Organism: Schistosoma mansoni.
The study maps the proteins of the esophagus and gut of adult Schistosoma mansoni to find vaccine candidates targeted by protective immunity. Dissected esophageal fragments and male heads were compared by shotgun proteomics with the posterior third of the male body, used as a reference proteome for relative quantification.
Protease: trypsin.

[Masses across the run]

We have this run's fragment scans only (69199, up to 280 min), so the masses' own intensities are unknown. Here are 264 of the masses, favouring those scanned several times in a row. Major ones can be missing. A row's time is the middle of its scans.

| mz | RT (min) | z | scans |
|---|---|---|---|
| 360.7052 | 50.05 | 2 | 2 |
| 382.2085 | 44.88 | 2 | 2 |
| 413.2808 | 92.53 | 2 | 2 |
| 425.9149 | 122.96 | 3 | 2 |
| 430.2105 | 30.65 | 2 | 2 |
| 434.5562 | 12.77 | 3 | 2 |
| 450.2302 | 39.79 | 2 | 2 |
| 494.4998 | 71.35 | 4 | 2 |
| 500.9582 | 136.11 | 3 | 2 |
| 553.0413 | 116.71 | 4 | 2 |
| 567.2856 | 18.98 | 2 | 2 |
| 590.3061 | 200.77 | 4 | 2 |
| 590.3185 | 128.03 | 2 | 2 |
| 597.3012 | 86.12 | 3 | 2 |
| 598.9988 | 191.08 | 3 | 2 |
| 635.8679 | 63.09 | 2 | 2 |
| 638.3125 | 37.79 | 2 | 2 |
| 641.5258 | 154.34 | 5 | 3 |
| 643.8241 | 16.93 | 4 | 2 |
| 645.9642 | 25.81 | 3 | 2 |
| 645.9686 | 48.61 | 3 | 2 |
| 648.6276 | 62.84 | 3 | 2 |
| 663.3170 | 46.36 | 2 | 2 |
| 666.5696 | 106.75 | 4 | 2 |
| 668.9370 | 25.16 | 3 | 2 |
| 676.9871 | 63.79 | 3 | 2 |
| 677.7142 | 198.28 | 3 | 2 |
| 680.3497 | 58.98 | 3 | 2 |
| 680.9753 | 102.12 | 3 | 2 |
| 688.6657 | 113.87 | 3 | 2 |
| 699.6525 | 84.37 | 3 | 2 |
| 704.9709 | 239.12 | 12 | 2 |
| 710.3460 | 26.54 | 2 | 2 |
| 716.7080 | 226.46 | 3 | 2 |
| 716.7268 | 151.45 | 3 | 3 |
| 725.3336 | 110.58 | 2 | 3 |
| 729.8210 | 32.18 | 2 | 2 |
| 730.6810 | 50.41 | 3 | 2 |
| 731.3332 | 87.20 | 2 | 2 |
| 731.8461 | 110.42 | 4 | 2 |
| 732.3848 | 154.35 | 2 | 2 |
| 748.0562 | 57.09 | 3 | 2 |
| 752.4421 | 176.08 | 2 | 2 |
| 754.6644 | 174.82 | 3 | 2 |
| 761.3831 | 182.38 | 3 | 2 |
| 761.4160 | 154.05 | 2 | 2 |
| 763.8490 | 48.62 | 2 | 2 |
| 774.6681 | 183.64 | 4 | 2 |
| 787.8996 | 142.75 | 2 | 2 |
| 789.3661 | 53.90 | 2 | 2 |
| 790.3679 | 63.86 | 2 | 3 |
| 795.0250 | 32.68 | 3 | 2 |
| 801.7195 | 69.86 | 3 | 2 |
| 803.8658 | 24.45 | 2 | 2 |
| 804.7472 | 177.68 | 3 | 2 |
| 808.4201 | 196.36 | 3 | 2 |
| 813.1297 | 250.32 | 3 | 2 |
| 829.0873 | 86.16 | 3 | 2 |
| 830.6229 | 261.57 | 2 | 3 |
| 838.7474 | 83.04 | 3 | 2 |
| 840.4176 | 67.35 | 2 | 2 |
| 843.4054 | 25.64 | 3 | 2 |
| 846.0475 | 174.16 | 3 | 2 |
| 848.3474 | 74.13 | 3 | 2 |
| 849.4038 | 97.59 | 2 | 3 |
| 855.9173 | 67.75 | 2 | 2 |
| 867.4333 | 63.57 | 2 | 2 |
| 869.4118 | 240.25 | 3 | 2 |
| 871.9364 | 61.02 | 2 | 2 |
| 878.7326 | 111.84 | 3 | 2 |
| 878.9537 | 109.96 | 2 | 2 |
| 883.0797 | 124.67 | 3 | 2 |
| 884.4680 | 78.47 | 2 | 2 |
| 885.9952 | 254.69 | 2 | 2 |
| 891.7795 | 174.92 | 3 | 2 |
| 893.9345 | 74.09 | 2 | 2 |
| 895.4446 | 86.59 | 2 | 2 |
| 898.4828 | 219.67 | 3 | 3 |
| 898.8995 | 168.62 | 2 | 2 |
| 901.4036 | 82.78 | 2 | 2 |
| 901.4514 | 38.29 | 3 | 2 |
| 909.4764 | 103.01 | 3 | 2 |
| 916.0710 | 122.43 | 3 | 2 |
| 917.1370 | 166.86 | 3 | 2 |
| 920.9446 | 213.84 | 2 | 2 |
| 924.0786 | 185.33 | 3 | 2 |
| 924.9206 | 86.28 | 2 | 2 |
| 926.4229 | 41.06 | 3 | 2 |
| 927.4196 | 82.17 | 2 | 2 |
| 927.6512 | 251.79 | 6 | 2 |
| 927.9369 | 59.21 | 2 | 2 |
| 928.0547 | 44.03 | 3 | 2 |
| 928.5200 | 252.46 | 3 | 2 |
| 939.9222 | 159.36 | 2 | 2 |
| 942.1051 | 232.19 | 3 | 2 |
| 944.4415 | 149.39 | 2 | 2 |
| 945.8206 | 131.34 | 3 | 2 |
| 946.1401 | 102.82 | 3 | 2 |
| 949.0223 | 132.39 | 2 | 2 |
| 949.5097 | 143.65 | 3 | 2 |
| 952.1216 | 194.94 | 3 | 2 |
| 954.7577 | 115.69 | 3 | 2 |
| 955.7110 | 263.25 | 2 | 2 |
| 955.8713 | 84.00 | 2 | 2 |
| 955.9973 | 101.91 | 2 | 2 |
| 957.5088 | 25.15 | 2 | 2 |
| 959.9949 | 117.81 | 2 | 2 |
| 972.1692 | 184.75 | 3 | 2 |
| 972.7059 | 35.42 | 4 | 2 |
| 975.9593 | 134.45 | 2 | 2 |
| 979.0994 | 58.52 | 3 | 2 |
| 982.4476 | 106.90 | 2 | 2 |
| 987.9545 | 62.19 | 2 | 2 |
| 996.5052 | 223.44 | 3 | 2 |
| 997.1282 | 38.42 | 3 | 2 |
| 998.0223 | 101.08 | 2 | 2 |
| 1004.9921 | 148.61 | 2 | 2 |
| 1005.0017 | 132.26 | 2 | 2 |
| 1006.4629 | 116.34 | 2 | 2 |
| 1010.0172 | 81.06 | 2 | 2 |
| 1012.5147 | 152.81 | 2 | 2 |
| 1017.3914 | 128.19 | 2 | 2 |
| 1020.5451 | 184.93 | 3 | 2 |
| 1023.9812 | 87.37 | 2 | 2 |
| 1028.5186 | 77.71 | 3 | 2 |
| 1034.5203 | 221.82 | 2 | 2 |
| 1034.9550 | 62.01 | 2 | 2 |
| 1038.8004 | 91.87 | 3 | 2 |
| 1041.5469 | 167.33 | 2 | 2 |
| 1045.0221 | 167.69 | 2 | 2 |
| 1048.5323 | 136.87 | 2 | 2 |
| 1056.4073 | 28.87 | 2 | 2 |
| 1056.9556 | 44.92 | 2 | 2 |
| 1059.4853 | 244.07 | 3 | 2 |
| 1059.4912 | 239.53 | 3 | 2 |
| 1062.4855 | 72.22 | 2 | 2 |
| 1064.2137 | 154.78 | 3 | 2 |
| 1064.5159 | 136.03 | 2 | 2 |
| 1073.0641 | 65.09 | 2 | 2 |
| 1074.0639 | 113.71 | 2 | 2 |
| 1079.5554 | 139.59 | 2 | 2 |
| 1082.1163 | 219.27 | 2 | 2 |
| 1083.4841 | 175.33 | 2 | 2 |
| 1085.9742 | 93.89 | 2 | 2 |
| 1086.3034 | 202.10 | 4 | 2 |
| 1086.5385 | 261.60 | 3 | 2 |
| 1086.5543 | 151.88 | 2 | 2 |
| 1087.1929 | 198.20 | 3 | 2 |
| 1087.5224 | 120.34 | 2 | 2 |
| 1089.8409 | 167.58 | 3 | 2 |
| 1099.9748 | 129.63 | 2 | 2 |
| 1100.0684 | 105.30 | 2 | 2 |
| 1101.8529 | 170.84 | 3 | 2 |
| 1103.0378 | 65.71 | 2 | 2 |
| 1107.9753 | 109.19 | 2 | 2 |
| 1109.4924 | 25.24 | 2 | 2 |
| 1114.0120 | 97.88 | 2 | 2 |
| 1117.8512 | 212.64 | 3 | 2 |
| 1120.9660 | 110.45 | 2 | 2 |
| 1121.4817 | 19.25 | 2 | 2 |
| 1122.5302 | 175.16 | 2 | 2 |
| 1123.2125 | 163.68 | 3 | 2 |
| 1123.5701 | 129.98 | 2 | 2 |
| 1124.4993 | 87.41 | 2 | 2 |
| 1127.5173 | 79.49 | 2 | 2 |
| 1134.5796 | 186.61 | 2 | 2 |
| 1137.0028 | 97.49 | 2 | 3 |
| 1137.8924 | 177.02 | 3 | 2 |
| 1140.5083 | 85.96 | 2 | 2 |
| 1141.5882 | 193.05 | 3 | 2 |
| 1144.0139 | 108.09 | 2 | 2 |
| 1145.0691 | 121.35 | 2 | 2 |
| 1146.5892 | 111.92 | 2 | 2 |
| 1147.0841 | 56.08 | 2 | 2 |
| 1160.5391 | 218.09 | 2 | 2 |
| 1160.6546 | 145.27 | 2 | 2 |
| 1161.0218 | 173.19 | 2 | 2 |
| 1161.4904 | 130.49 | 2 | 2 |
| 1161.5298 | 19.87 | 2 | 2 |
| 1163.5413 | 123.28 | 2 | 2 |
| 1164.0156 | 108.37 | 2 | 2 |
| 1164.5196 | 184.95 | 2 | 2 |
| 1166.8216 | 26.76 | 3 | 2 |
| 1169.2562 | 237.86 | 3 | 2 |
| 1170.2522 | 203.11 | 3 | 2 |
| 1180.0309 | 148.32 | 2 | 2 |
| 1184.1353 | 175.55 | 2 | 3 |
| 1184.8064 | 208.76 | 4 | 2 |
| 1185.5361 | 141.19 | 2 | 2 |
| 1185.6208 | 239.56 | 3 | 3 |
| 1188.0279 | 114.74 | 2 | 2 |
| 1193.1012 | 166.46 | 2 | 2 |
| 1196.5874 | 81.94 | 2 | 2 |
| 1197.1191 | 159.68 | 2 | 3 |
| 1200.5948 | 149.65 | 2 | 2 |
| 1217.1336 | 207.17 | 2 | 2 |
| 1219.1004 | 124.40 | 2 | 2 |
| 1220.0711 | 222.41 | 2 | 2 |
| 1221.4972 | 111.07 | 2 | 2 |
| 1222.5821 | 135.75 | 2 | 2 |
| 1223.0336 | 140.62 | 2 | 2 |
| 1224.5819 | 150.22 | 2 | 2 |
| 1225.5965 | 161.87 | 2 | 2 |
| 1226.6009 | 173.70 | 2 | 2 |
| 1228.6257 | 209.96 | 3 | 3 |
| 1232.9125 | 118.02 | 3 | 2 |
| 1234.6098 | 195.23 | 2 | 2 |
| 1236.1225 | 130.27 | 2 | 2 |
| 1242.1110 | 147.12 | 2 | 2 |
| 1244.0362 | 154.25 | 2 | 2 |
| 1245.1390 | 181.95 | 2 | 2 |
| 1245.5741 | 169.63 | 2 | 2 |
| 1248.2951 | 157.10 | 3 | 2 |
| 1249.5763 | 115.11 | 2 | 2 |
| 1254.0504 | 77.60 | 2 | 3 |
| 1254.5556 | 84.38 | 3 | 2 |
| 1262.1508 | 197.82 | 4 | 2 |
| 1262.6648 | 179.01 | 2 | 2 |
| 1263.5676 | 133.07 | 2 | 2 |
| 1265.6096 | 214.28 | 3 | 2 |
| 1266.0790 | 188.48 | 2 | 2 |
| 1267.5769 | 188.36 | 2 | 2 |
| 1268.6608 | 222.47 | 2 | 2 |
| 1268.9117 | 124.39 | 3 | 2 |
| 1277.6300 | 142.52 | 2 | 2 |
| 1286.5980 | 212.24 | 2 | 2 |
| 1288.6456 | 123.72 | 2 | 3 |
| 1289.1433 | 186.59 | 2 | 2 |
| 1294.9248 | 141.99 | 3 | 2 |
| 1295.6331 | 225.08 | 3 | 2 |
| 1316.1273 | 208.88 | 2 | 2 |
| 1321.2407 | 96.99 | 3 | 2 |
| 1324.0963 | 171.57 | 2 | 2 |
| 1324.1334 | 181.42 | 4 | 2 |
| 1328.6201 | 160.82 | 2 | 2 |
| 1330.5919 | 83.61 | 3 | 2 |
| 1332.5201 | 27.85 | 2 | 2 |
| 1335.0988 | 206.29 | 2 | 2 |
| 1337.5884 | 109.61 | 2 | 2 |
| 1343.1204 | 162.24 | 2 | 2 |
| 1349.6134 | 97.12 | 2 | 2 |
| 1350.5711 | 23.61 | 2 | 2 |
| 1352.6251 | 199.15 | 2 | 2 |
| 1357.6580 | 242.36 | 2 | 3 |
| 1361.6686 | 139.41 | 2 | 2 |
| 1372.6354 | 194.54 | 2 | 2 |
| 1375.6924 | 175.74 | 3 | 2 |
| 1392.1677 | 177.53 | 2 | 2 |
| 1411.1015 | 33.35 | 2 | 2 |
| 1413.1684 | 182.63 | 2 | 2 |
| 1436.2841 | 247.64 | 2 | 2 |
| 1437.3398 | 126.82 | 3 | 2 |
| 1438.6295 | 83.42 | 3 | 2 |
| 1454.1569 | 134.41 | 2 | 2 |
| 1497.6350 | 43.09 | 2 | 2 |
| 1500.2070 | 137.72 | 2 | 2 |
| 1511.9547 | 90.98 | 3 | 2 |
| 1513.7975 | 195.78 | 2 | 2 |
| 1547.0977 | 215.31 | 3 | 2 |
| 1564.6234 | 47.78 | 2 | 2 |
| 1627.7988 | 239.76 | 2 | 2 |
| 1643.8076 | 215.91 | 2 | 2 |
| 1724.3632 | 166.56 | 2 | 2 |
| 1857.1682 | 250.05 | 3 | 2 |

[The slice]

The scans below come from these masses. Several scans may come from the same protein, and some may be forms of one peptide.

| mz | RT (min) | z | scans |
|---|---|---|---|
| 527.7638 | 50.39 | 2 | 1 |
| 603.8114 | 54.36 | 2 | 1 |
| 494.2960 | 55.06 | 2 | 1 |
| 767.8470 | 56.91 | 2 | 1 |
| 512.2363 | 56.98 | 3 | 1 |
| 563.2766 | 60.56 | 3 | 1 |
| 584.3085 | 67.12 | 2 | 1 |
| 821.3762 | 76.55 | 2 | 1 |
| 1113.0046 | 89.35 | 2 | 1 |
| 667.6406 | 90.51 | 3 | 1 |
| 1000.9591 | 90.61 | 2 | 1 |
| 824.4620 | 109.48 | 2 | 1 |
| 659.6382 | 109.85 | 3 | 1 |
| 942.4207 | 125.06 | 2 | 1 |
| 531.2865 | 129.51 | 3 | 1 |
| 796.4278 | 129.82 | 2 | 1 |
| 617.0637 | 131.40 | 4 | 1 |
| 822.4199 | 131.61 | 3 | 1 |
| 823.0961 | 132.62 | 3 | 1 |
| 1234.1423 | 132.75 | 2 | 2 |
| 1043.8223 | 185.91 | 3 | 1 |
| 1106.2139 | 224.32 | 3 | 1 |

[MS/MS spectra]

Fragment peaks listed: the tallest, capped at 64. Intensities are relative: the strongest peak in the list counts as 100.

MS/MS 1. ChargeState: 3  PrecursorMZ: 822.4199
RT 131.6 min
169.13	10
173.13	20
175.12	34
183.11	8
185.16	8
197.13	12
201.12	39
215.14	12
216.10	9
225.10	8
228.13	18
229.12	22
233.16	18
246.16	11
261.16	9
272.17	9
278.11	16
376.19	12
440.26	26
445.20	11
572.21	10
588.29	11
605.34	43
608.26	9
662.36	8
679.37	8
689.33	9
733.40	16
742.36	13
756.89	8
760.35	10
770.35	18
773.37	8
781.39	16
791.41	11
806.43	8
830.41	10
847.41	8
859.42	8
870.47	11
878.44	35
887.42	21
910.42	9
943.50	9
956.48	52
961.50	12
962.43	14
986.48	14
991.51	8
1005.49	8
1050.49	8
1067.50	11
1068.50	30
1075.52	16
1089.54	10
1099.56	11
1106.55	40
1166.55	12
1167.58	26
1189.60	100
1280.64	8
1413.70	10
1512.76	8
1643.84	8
Assigned peaks: 175.12 = y1 +R; 1050.49 = y9; 961.50 = b8; 1189.60 = b10 +LD; 1089.54 = b19++; 588.29 = y5-CH4SO; 773.37 = y7-CH4SO; 887.42 = y8-CH4SO; 986.48 = y9-CH4SO; 1075.52 = y18-H2O++; 1167.58 = y20-H2O++; 943.50 = b8-H2O; 806.43 = b14-NH3++
Sequence: LAINHFHQLDILVNNAGC[+57.0215]M[+15.9949]IR
How sure: 90%
Protein: Putative tropinone reductase (G4VFX0)

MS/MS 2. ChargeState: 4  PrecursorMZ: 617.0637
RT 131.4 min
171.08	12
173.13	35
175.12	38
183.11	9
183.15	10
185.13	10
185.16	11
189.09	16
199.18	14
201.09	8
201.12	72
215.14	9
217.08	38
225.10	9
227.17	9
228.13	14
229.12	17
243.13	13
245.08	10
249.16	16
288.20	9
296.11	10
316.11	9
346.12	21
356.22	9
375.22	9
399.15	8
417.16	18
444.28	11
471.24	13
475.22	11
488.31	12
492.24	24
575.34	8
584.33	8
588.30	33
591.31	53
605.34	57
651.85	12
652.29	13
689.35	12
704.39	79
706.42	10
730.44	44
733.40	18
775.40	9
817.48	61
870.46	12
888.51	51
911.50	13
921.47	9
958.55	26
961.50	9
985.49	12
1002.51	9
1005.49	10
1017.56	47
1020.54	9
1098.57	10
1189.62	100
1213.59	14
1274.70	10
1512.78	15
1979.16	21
Same neutral mass as scan 1, at another charge and at about the same time. The peaks in common include scan 1's b8, b10 and y1.
Assigned peaks: 175.12 = y1 +R; 288.20 = y2 +I; 652.29 = y5 +GC[+57.0215]M[+15.9949]; 185.13 = b2 +LA; 961.50 = b8; 1189.62 = b10 +LD; 651.85 = b11++ +I
Sequence: LAINHFHQLDILVNNAGC[+57.0215]M[+15.9949]IR
How sure: 90%
Protein: Putative tropinone reductase (G4VFX0)

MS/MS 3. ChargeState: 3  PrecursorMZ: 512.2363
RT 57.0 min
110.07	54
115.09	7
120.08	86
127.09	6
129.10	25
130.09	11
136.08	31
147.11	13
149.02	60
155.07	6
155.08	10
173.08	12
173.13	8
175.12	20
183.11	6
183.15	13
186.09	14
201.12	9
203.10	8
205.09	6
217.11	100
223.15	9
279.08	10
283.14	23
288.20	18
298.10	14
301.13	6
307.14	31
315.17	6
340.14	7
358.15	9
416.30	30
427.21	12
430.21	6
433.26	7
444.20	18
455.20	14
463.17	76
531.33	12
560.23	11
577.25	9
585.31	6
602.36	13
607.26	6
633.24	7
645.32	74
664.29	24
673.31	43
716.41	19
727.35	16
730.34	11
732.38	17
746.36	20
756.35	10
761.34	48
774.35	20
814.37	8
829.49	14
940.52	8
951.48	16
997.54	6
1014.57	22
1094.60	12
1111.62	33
Assigned peaks: 147.11 = y1 +K; 307.14 = y2 +C[+57.0215]; 444.20 = y3 +H; 607.26 = y4 +Y; 664.29 = y5 +G; 761.34 = y6 +P; 463.17 = b3 +C[+39.9949]YR; 560.23 = b4 +P; 673.31 = b5 +I; 774.35 = b6 +T; 129.10 = y1-H2O; 130.09 = y1-NH3; 756.35 = b6-H2O; 279.08 = a2; 645.32 = a5; 746.36 = a6; 358.15 = internal GYH; 455.20 = internal PGYH; 110.07 = Imm-H; 136.08 = Imm-Y
Sequence: C[+39.9949]YRPITPGYHC[+57.0215]K
How sure: 70%
Protein: Cysteine-rich protein 1 (c1627_g1_i1, A0A146MJF6), if the peptide is right

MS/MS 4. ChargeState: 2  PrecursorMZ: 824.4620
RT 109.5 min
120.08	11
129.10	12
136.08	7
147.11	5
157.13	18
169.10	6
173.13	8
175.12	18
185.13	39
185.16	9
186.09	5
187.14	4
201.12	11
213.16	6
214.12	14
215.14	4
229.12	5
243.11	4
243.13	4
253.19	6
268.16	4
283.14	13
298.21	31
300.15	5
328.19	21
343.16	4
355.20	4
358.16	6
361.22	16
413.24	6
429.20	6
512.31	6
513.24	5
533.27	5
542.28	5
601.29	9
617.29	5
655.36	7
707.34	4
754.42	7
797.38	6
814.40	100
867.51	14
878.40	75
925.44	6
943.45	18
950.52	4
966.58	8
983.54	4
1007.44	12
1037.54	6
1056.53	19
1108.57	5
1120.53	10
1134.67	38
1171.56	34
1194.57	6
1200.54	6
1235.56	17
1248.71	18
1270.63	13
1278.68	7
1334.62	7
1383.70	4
Assigned peaks: 175.12 = y1 +R; 655.36 = y5; 754.42 = y6 +V; 867.51 = y7 +I; 966.58 = y8 +V; 1134.67 = y10 +PA; 1248.71 = y11 +N; 214.12 = b2 +VN; 283.14 = b3-H2O
Sequence: VNSVNPAVIVTELHR
How sure: 99%
Protein: Putative tropinone reductase (G4VFX0)

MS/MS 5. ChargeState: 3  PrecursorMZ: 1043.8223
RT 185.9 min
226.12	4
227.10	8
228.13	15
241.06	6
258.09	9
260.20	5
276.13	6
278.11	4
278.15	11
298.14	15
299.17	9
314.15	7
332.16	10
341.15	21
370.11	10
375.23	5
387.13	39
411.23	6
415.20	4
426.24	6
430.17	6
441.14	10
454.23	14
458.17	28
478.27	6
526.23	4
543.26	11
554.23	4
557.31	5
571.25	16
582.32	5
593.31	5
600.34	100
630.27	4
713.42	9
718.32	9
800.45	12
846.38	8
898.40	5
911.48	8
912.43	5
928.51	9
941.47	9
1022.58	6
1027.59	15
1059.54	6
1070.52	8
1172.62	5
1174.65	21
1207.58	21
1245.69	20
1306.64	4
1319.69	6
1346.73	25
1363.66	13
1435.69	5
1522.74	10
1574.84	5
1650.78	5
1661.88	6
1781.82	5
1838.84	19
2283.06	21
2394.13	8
Assigned peaks: no assignments
Sequence: unassigned

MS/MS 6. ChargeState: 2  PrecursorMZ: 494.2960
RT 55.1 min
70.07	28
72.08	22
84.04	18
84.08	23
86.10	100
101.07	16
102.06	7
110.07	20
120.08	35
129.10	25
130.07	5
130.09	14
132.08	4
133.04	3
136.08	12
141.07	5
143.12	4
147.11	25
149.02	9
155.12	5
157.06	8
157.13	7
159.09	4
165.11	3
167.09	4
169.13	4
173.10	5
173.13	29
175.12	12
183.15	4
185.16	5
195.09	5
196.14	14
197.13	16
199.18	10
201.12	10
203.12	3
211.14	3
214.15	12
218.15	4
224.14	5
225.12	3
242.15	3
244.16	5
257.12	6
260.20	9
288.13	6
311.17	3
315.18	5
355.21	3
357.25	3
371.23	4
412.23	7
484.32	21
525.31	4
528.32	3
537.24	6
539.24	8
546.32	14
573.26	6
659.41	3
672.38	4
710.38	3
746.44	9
Assigned peaks: 147.11 = y1 +K; 260.20 = y2 +L; 546.32 = y5 +GTQ; 659.41 = y6 +I; 746.44 = y7 +S; 242.15 = b2 +QL; 129.10 = y1-H2O; 130.09 = y1-NH3; 371.23 = y3-NH3; 528.32 = y5-H2O; 224.14 = b2-H2O; 225.12 = b2-NH3; 311.17 = b3-H2O; 710.38 = b7-H2O; 101.07 = a1; 214.15 = a2; 84.04 = Imm-Q-NH3; 84.08 = Imm-K-NH3; 86.10 = Imm-L/I
Sequence: QLSIGTQLK
How sure: 99%
Protein: Peptidyl-prolyl cis-trans isomerase B (CYP, Q26551)

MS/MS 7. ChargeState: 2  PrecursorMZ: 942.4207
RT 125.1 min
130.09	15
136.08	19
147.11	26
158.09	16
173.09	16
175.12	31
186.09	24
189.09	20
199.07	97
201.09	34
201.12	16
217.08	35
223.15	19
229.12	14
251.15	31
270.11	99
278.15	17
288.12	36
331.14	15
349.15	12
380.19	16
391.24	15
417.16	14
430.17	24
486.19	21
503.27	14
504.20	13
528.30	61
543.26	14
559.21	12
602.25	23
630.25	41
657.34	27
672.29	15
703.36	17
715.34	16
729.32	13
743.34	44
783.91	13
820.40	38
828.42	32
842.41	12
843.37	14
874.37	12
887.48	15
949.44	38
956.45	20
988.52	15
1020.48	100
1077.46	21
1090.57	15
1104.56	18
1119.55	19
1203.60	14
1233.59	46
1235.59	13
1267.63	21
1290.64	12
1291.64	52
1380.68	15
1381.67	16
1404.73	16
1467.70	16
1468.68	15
Assigned peaks: 147.11 = y1 +K; 278.15 = y2 +M; 391.24 = y3 +L; 528.30 = y4 +H; 657.34 = y5 +E; 820.40 = y6 +Y; 949.44 = y7 +E; 1020.48 = y8 +A; 1119.55 = y9 +V; 1233.59 = y10 +N; 1380.68 = y11 +F; 1467.70 = y12 +S; 217.08 = b2 +DT; 288.12 = b3 +A; 417.16 = b4 +E; 504.20 = b5 +S; 130.09 = y1-NH3; 199.07 = b2-H2O; 270.11 = b3-H2O; 486.19 = b5-H2O; 189.09 = a2; 173.09 = internal TA; 201.09 = internal AE; 223.15 = internal HL-CO; 251.15 = internal HL; 349.15 = internal SFN; 380.19 = internal EHL; 543.26 = internal YEHL; 559.21 = internal EYEH; 136.08 = Imm-Y; 1381.67 = y11 isotope
Sequence: DTAESFNVAEYEHLMK
How sure: 90%
Protein: Putative tropinone reductase (G4VFX0)
Looks chimeric with: AVC[+57.0215]M[+15.9949]LSNTTAIAEAWAR/2 at m/z 940.95, with 175.12 = y1; 331.14 = b3; 503.27 = y4; 887.48 = y8; 988.52 = y9; 1203.60 = y11; 1290.64 = y12

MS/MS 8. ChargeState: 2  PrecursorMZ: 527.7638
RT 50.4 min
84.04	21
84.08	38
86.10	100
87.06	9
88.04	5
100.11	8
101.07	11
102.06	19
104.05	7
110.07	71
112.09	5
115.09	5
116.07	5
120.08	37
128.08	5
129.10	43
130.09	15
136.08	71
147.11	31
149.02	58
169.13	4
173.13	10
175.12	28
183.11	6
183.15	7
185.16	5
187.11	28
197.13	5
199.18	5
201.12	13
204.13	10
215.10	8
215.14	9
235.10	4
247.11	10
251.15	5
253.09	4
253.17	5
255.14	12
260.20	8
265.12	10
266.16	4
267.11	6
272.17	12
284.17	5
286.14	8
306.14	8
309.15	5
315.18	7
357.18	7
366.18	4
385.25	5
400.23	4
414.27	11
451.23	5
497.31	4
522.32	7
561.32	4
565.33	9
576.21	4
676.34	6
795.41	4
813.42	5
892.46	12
Assigned peaks: 147.11 = y1 +K; 204.13 = y2 +G; 414.27 = y4 +PI; 129.10 = y1-H2O; 130.09 = y1-NH3; 187.11 = y2-NH3; 102.06 = a1; 265.12 = a2; 84.04 = Imm-E-H2O; 84.08 = Imm-K-NH3; 86.10 = Imm-L/I; 87.06 = Imm-N; 136.08 = Imm-Y
Sequence: EYYANPIGK
How sure: 90%
Protein: Putative 1-acylglycerol-3-phosphate acyltransferase (A0A3Q0KJG3)

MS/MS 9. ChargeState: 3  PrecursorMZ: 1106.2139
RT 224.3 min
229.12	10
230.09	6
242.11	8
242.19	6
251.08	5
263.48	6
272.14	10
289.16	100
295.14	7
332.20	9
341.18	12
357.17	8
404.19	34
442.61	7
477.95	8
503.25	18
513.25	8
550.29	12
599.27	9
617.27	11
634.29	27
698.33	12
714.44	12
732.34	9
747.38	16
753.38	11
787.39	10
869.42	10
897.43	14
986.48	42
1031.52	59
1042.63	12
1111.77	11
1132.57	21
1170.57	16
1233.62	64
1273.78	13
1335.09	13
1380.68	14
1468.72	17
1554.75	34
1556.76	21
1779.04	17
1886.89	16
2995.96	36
Assigned peaks: 289.16 = y3 +GGR; 404.19 = y4 +D; 503.25 = y5 +V; 634.29 = y6 +M; 747.38 = y7 +L; 1031.52 = y10 +GNL; 1132.57 = y11 +T; 1233.62 = y12 +T; 1380.68 = y13 +F; 1554.75 = y15 +SS; 1886.89 = y19; 617.27 = b6; 787.39 = b8 +VA; 986.48 = b10 +QA; 272.14 = y3-NH3; 242.11 = b3-H2O; 341.18 = b4-H2O; 599.27 = b6-H2O; 698.33 = b7-H2O; 897.43 = b9-H2O; 229.12 = internal VE; 332.20 = internal IAF
Sequence: TGTVEEVAQAIAFLSSSASSFTTGNLLMVDGGR
How sure: 90%
Protein: Putative tropinone reductase (G4VFX0)

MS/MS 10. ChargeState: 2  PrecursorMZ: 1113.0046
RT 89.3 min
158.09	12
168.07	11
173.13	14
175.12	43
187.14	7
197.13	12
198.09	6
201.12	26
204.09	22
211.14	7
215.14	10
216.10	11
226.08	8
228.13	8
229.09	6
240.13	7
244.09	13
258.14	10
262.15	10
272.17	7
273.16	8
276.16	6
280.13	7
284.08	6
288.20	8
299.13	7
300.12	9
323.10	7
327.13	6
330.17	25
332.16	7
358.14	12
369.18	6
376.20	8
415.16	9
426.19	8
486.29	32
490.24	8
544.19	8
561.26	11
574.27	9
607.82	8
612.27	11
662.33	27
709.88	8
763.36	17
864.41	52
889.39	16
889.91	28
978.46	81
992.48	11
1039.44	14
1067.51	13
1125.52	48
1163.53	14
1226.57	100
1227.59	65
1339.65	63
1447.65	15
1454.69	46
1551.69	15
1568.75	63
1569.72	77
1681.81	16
Assigned peaks: 175.12 = y1 +R; 262.15 = y2 +S; 376.20 = y3 +N; 490.24 = y4 +N; 561.26 = y5 +A; 662.33 = y6 +T; 763.36 = y7 +T; 864.41 = y8 +T; 978.46 = y9 +N; 1125.52 = y10 +F; 1226.57 = y11 +T; 1339.65 = y12 +I; 1454.69 = y13 +D; 1568.75 = y14 +N; 1681.81 = y15 +I; 415.16 = b4; 544.19 = b5 +E; 158.09 = y1-NH3; 1551.69 = y14-NH3; 284.08 = b3-NH3; 187.14 = internal IT-CO; 197.13 = internal IT-H2O; 198.09 = internal NT-H2O; 215.14 = internal IT; 216.10 = internal NT; 226.08 = internal EN-H2O; 228.13 = internal IN; 229.09 = internal NN; 244.09 = internal EN; 330.17 = internal DIT; 358.14 = internal ENN
Sequence: GENNEINDITFNTTTANNSR
How sure: 99%
Protein: Putative 1-acylglycerol-3-phosphate acyltransferase (A0A3Q0KJG3)

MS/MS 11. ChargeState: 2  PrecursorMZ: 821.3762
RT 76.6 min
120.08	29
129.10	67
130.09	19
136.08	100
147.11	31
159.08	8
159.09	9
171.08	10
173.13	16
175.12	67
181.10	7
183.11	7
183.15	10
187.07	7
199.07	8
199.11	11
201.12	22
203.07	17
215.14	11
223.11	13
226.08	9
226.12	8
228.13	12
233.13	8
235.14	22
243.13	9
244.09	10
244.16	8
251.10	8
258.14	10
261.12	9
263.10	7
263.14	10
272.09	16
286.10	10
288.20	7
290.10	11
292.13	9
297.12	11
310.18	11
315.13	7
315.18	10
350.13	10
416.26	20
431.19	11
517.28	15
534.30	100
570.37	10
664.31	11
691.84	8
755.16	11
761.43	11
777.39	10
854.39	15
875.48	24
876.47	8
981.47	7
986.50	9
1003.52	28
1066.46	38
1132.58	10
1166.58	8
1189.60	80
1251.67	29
Assigned peaks: 175.12 = y1 +R; 534.30 = y4 +PYV; 761.43 = y6 +NL; 875.48 = y7 +N; 1003.52 = y8 +Q; 1132.58 = y9 +E; 1189.60 = y10 +G; 203.07 = b2 +SD; 290.10 = b3 +S; 517.28 = y4-NH3; 986.50 = y8-NH3; 272.09 = b3-H2O; 159.08 = internal GE-CO; 187.07 = internal GE; 223.11 = internal SY-CO; 228.13 = internal NL; 233.13 = internal PY-CO; 235.14 = internal YV-CO; 251.10 = internal SY; 261.12 = internal PY; 263.14 = internal YV; 297.12 = internal GEQ-H2O; 315.13 = internal GEQ; 350.13 = internal YGE; 136.08 = Imm-Y
Sequence: SDSYGEQNNLPYVR
How sure: 99%
Protein: Putative 1-acylglycerol-3-phosphate acyltransferase (A0A3Q0KJG3)

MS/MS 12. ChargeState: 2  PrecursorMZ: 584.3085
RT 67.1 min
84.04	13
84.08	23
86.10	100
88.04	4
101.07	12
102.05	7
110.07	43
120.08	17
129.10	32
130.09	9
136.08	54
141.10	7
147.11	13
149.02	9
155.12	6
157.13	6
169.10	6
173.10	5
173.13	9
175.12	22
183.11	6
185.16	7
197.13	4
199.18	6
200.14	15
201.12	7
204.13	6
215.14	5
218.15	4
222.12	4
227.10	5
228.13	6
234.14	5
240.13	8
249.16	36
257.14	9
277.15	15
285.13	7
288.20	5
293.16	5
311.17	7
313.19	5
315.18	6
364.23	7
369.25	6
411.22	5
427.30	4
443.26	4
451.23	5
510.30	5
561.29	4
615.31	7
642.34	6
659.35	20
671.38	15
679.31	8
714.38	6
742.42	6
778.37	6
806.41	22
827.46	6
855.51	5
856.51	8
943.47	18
Assigned peaks: 147.11 = y1 +K; 204.13 = y2 +G; 679.31 = y7; 778.37 = y8 +V; 277.15 = b2 +YI; 129.10 = y1-H2O; 130.09 = y1-NH3; 443.26 = y5-CH4SO; 615.31 = y7-CH4SO; 714.38 = y8-CH4SO; 827.46 = y9-CH4SO; 249.16 = a2; 84.08 = Imm-K-NH3; 86.10 = Imm-L/I; 88.04 = Imm-D; 136.08 = Imm-Y
Sequence: YIIVGDM[+15.9949]GVGK
How sure: 99%
Protein: Ras-related protein Rab-14 (C4PY91)

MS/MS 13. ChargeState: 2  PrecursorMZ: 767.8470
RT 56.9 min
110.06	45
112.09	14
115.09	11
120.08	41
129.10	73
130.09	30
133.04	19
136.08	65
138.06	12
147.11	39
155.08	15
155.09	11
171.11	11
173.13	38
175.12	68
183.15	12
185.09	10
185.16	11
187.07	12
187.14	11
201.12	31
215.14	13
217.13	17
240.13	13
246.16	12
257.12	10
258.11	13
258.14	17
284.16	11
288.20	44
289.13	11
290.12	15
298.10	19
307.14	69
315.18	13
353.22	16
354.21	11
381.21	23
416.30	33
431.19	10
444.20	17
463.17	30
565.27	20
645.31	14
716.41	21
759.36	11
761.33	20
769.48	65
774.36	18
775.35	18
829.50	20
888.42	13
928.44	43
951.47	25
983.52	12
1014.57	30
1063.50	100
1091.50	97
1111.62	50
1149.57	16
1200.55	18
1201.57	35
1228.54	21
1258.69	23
Assigned peaks: 147.11 = y1 +K; 307.14 = y2 +C[+57.0215]; 444.20 = y3 +H; 761.33 = y6 +PGY; 463.17 = b3 +C[+39.9949]YR; 774.36 = b6 +PIT; 928.44 = b8 +PG; 1091.50 = b9 +Y; 1228.54 = b10 +H; 129.10 = y1-H2O; 130.09 = y1-NH3; 289.13 = y2-H2O; 290.12 = y2-NH3; 1063.50 = a9; 112.09 = Imm-R-NH3; 133.04 = Imm-C(cam); 136.08 = Imm-Y
Sequence: C[+39.9949]YRPITPGYHC[+57.0215]K
How sure: 70%
Protein: Cysteine-rich protein 1 (c1627_g1_i1, A0A146MJF6), if the peptide is right

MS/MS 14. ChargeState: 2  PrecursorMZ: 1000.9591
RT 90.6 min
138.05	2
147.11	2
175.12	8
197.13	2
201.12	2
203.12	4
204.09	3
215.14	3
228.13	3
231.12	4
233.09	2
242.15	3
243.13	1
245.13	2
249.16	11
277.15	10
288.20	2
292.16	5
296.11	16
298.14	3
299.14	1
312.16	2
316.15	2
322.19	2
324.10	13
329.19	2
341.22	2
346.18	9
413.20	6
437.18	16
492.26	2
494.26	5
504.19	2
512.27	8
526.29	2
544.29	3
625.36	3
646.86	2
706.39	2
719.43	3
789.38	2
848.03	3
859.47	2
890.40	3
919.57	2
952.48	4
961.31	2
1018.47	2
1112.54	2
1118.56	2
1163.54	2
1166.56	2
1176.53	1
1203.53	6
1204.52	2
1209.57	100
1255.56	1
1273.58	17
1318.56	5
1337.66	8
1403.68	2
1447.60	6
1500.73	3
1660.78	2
Assigned peaks: 175.12 = y1 +R; 329.19 = y3 +GP; 492.26 = y4 +Y; 706.39 = y6 +TL; 1176.53 = y9 +C[+57.0215]YM[+15.9949]; 1273.58 = y10 +P; 277.15 = b2 +IY; 437.18 = b3 +C[+57.0215]; 312.16 = y3-NH3; 952.48 = y8-CH4SO; 1209.57 = y10-CH4SO; 1255.56 = y10-H2O; 1500.73 = y12-CH4SO; 249.16 = a2
Sequence: IYC[+57.0215]YKPC[+57.0215]YM[+15.9949]TLYGPR
How sure: 99%
Protein: Cysteine-rich protein 1 (c1627_g1_i1, A0A146MJF6)

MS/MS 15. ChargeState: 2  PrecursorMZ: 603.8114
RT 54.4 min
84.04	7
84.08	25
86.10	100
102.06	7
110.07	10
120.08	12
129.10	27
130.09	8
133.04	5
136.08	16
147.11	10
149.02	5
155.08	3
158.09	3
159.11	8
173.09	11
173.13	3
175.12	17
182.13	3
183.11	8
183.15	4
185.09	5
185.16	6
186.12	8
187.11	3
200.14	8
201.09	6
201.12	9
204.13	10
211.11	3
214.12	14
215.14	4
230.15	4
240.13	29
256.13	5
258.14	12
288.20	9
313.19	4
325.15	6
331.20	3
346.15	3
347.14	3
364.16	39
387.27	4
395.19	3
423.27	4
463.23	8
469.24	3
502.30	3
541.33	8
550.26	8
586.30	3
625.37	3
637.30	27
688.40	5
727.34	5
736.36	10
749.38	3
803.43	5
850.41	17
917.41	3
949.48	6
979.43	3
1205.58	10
Assigned peaks: 147.11 = y1 +K; 204.13 = y2 +G; 364.16 = y3 +C[+57.0215]; 463.23 = y4 +V; 550.26 = y5 +S; 637.30 = y6 +S; 736.36 = y7 +V; 850.41 = y8 +N; 949.48 = y9 +V; 258.14 = b3 +GSI; 129.10 = y1-H2O; 130.09 = y1-NH3; 186.12 = y2-H2O; 187.11 = y2-NH3; 346.15 = y3-H2O; 347.14 = y3-NH3; 240.13 = b3-H2O; 230.15 = a3; 173.13 = internal SI-CO; 183.11 = internal SI-H2O; 201.12 = internal SI; 214.12 = internal VN; 313.19 = internal VNV; 84.08 = Imm-K-NH3; 86.10 = Imm-L/I; 133.04 = Imm-C(cam)
Sequence: GSIVNVSSVC[+57.0215]GK
How sure: 99%
Protein: Putative tropinone reductase (G4VFX0)

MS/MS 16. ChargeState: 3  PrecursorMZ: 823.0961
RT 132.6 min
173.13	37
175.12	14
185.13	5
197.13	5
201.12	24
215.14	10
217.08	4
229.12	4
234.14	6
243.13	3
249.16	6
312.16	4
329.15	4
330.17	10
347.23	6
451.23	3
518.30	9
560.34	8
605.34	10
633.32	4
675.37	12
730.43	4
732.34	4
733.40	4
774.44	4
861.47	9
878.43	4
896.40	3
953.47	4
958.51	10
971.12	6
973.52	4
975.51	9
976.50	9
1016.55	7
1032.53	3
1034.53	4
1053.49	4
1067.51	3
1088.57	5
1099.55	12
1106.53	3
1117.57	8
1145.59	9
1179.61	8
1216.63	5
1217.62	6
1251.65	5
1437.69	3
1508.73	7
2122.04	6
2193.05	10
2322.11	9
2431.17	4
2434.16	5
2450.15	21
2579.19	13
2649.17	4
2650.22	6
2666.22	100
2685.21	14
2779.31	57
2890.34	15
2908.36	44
Assigned peaks: 234.14 = y2 +SK; 347.23 = y3 +L; 560.34 = y6 +GGV; 675.37 = y7 +D; 774.44 = y8 +V; 861.47 = y9 +S; 975.51 = y10 +N; 1251.65 = y12 +YL; 730.43 = b6; 973.52 = b8 +QD; 1117.57 = b10 +GS; 1216.63 = b11 +V; 215.14 = y4-NH3++; 1099.55 = b10-H2O
Sequence: KIFQNVQDGSVYLNSVDGGVLSK
How sure: 99%
Protein: Ras-related protein Rab-14 (C4PY91)

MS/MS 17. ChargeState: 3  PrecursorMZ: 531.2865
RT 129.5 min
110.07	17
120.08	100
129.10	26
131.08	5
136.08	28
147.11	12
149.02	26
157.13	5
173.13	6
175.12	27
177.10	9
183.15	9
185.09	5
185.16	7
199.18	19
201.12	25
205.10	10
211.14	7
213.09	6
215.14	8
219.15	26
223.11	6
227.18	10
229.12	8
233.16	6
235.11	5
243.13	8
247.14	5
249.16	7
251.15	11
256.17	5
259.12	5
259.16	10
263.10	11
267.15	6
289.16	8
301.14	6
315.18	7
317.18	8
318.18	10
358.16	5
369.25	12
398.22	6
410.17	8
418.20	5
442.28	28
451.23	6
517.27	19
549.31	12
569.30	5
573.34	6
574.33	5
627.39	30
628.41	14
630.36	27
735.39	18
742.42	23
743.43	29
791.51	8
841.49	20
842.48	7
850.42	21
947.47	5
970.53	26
Assigned peaks: 175.12 = y1 +R; 442.28 = y4 +PLG; 627.39 = y6 +GK; 742.42 = y7 +D; 841.49 = y8 +V; 970.53 = y9 +E; 247.14 = b2 +VF; 219.15 = a2; 358.16 = internal DIE; 410.17 = internal FFD; 120.08 = Imm-F
Sequence: VFFDIEVDGKPLGR
How sure: 99%
Protein: a variant or close relative of Peptidyl-prolyl cis-trans isomerase B (CYP, Q26551)

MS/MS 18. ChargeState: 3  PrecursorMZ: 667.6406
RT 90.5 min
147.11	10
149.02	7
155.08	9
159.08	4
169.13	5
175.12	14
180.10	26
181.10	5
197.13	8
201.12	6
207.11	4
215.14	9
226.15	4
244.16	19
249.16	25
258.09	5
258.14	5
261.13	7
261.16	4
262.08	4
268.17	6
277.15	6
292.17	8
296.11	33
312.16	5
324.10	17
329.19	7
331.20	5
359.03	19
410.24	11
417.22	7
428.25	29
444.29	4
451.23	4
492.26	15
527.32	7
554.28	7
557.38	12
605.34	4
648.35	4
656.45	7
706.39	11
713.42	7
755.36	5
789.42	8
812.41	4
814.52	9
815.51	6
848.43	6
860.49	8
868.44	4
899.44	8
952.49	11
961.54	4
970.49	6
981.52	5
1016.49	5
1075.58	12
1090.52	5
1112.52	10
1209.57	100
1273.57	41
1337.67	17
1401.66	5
The same neutral mass as scan 14, at another charge and at about the same time. Recurring here: scan 14's b2, y1, y3, y4, y6 and y10.
Assigned peaks: 175.12 = y1 +R; 329.19 = y3 +GP; 492.26 = y4 +Y; 605.34 = y5 +L; 706.39 = y6 +T; 1016.49 = y8 +YM[+15.9949]; 1273.57 = y10 +PC[+57.0215]; 1401.66 = y11 +K; 277.15 = b2 +IY; 312.16 = y3-NH3; 789.42 = y7-CH4SO; 952.49 = y8-CH4SO; 1112.52 = y9-CH4SO; 1209.57 = y10-CH4SO; 1337.67 = y11-CH4SO; 249.16 = a2
Sequence: IYC[+57.0215]YKPC[+57.0215]YM[+15.9949]TLYGPR
How sure: 99%
Protein: Cysteine-rich protein 1 (c1627_g1_i1, A0A146MJF6)

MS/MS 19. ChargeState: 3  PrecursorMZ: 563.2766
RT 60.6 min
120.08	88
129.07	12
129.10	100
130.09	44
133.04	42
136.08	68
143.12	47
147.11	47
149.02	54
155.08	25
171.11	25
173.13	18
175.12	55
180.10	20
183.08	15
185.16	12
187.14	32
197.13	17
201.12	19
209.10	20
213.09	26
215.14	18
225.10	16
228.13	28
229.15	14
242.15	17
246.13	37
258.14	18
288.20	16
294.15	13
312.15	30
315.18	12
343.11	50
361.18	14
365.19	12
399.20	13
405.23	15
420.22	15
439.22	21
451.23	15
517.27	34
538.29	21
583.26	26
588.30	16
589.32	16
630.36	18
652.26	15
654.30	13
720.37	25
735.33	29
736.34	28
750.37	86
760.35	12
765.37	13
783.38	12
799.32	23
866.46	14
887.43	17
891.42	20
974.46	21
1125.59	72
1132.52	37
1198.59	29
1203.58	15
Assigned peaks: 147.11 = y1 +K; 439.22 = y3 +YE; 538.29 = y4 +V; 750.37 = y6 +PD; 887.43 = y7 +H; 974.46 = y8 +S; 129.10 = y1-H2O; 130.09 = y1-NH3; 258.14 = y2-H2O; 1198.59 = y10-NH3; 736.34 = y12-NH3++; 183.08 = b2-NH3; 343.11 = b3-NH3; 583.26 = b5-H2O; 783.38 = b7-H2O; 1132.52 = b10-H2O; 312.15 = internal PDV; 133.04 = Imm-C(cam); 136.08 = Imm-Y
Sequence: QAC[+57.0215]IQISHPDVYEK
How sure: 90%
Protein: Putative tropinone reductase (G4VFX0)

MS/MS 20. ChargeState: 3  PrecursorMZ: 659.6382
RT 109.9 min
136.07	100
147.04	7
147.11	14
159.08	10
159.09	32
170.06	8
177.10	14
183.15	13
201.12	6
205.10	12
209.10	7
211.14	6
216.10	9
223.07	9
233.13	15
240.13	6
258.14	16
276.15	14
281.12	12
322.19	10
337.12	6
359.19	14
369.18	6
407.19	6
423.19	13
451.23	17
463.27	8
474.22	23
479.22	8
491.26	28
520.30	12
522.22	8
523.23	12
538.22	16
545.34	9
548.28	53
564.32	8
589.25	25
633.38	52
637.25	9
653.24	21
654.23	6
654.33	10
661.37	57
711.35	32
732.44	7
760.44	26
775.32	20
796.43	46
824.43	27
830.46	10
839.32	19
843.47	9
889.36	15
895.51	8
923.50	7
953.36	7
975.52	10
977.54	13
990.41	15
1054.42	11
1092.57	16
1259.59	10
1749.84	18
Assigned peaks: no assignments
Sequence: no reliable match

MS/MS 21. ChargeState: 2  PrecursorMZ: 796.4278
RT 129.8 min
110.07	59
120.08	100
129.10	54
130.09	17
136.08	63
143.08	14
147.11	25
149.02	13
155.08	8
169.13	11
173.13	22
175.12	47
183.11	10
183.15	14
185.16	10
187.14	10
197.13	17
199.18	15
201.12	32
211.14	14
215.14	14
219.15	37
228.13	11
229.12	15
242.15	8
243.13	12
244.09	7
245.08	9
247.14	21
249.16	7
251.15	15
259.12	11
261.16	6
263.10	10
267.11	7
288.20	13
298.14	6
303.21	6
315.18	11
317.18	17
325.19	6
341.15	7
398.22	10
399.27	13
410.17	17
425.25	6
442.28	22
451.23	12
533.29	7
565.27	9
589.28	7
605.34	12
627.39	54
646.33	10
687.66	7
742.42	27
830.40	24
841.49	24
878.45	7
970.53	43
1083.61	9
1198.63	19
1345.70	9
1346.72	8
Same neutral mass as scan 17, in a different charge state and at about the same time. The peaks in common include scan 17's b2, y1, y4, y6, y7, y8 and y9.
Assigned peaks: 175.12 = y1 +R; 442.28 = y4 +PLG; 627.39 = y6 +GK; 742.42 = y7 +D; 841.49 = y8 +V; 970.53 = y9 +E; 1083.61 = y10 +I; 1198.63 = y11 +D; 1345.70 = y12 +F; 247.14 = b2 +VF; 425.25 = y4-NH3; 219.15 = a2; 410.17 = internal FFD; 120.08 = Imm-F
Sequence: VFFDIEVDGKPLGR
How sure: 99%
Protein: a variant or close relative of Peptidyl-prolyl cis-trans isomerase B (CYP, Q26551)

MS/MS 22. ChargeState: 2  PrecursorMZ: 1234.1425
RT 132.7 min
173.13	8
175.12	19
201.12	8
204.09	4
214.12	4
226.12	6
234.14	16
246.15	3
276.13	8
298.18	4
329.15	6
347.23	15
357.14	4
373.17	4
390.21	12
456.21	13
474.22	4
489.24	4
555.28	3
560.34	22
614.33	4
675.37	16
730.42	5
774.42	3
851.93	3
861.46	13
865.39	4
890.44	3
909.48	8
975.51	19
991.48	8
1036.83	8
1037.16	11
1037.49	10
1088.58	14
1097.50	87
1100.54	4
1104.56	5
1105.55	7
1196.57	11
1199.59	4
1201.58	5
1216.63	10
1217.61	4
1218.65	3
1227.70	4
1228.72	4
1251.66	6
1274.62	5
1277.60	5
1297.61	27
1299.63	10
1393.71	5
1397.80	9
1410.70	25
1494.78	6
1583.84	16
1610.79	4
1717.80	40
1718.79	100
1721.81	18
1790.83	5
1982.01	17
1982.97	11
Same neutral mass as scan 16, at another charge and at about the same time. Shared peaks include that scan's y2, y3, y6, y7, y8, y9, y10 and y12.
Assigned peaks: 234.14 = y2 +SK; 347.23 = y3 +L; 560.34 = y6 +GGV; 675.37 = y7 +D; 774.42 = y8 +V; 861.46 = y9 +S; 975.51 = y10 +N; 1088.58 = y11 +L; 1251.66 = y12 +Y; 1494.78 = y15 +GSV; 730.42 = b6; 1216.63 = b11; 1104.56 = y21-H2O++; 614.33 = b5-NH3; 1100.54 = b10-NH3; 1199.59 = b11-NH3; 214.12 = internal GGV; 329.15 = internal VDGG; 489.24 = internal FQNV
Sequence: KIFQNVQDGSVYLNSVDGGVLSK
How sure: 99%
Protein: Ras-related protein Rab-14 (C4PY91)

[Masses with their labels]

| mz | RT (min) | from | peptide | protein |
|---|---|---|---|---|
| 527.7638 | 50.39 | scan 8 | EYYANPIGK | Putative 1-acylglycerol-3-phosphate acyltransferase (A0A3Q0KJG3) |
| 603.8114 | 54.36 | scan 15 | GSIVNVSSVC[+57.0215]GK | Putative tropinone reductase (G4VFX0) |
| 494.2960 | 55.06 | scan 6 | QLSIGTQLK | CYP |
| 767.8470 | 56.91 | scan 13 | C[+39.9949]YRPITPGYHC[+57.0215]K (uncertain) | Cysteine-rich protein 1 (A0A146MJF6), if the peptide is right |
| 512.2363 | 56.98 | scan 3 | C[+39.9949]YRPITPGYHC[+57.0215]K (uncertain) | Cysteine-rich protein 1 (A0A146MJF6), if the peptide is right |
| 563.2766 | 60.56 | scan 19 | QAC[+57.0215]IQISHPDVYEK | Putative tropinone reductase (G4VFX0) |
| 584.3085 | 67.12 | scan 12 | YIIVGDM[+15.9949]GVGK | Ras-related protein Rab-14 (C4PY91) |
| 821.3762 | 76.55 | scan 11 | SDSYGEQNNLPYVR | Putative 1-acylglycerol-3-phosphate acyltransferase (A0A3Q0KJG3) |
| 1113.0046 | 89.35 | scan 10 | GENNEINDITFNTTTANNSR | Putative 1-acylglycerol-3-phosphate acyltransferase (A0A3Q0KJG3) |
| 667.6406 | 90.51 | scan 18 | IYC[+57.0215]YKPC[+57.0215]YM[+15.9949]TLYGPR | Cysteine-rich protein 1 (A0A146MJF6) |
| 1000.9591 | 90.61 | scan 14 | IYC[+57.0215]YKPC[+57.0215]YM[+15.9949]TLYGPR | Cysteine-rich protein 1 (A0A146MJF6) |
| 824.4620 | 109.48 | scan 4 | VNSVNPAVIVTELHR | Putative tropinone reductase (G4VFX0) |
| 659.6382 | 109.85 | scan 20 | not assigned | - |
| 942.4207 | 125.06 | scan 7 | DTAESFNVAEYEHLMK | Putative tropinone reductase (G4VFX0) |
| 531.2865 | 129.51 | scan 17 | VFFDIEVDGKPLGR | a variant or close relative of CYP |
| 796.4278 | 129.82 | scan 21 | VFFDIEVDGKPLGR | a variant or close relative of CYP |
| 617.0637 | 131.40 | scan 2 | LAINHFHQLDILVNNAGC[+57.0215]M[+15.9949]IR | Putative tropinone reductase (G4VFX0) |
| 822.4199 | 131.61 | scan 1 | LAINHFHQLDILVNNAGC[+57.0215]M[+15.9949]IR | Putative tropinone reductase (G4VFX0) |
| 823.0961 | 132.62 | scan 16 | KIFQNVQDGSVYLNSVDGGVLSK | Ras-related protein Rab-14 (C4PY91) |
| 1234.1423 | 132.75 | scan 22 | KIFQNVQDGSVYLNSVDGGVLSK | Ras-related protein Rab-14 (C4PY91) |
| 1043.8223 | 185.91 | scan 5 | not assigned | - |
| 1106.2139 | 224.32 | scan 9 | TGTVEEVAQAIAFLSSSASSFTTGNLLMVDGGR | Putative tropinone reductase (G4VFX0) |

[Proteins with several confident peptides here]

- Scans 1, 2, 4, 7, 9, 15 and 19: 6 peptides of Putative tropinone reductase (G4VFX0). These scans cover residues 48-61, 85-121, 143-154, 188-202 and 227-259 of its 265 residues.
- Scans 6, 17 and 21: 2 peptides of Peptidyl-prolyl cis-trans isomerase B (CYP, Q26551) or of its close relatives.
- Scans 8, 10 and 11: 3 peptides of Putative 1-acylglycerol-3-phosphate acyltransferase (A0A3Q0KJG3). These scans cover residues 230-243, 342-350 and 437-456 of its 487 residues.
- Scans 12, 16 and 22: 2 peptides of Ras-related protein Rab-14 (C4PY91). These scans cover residues 15-25 and 172-194 of its 225 residues.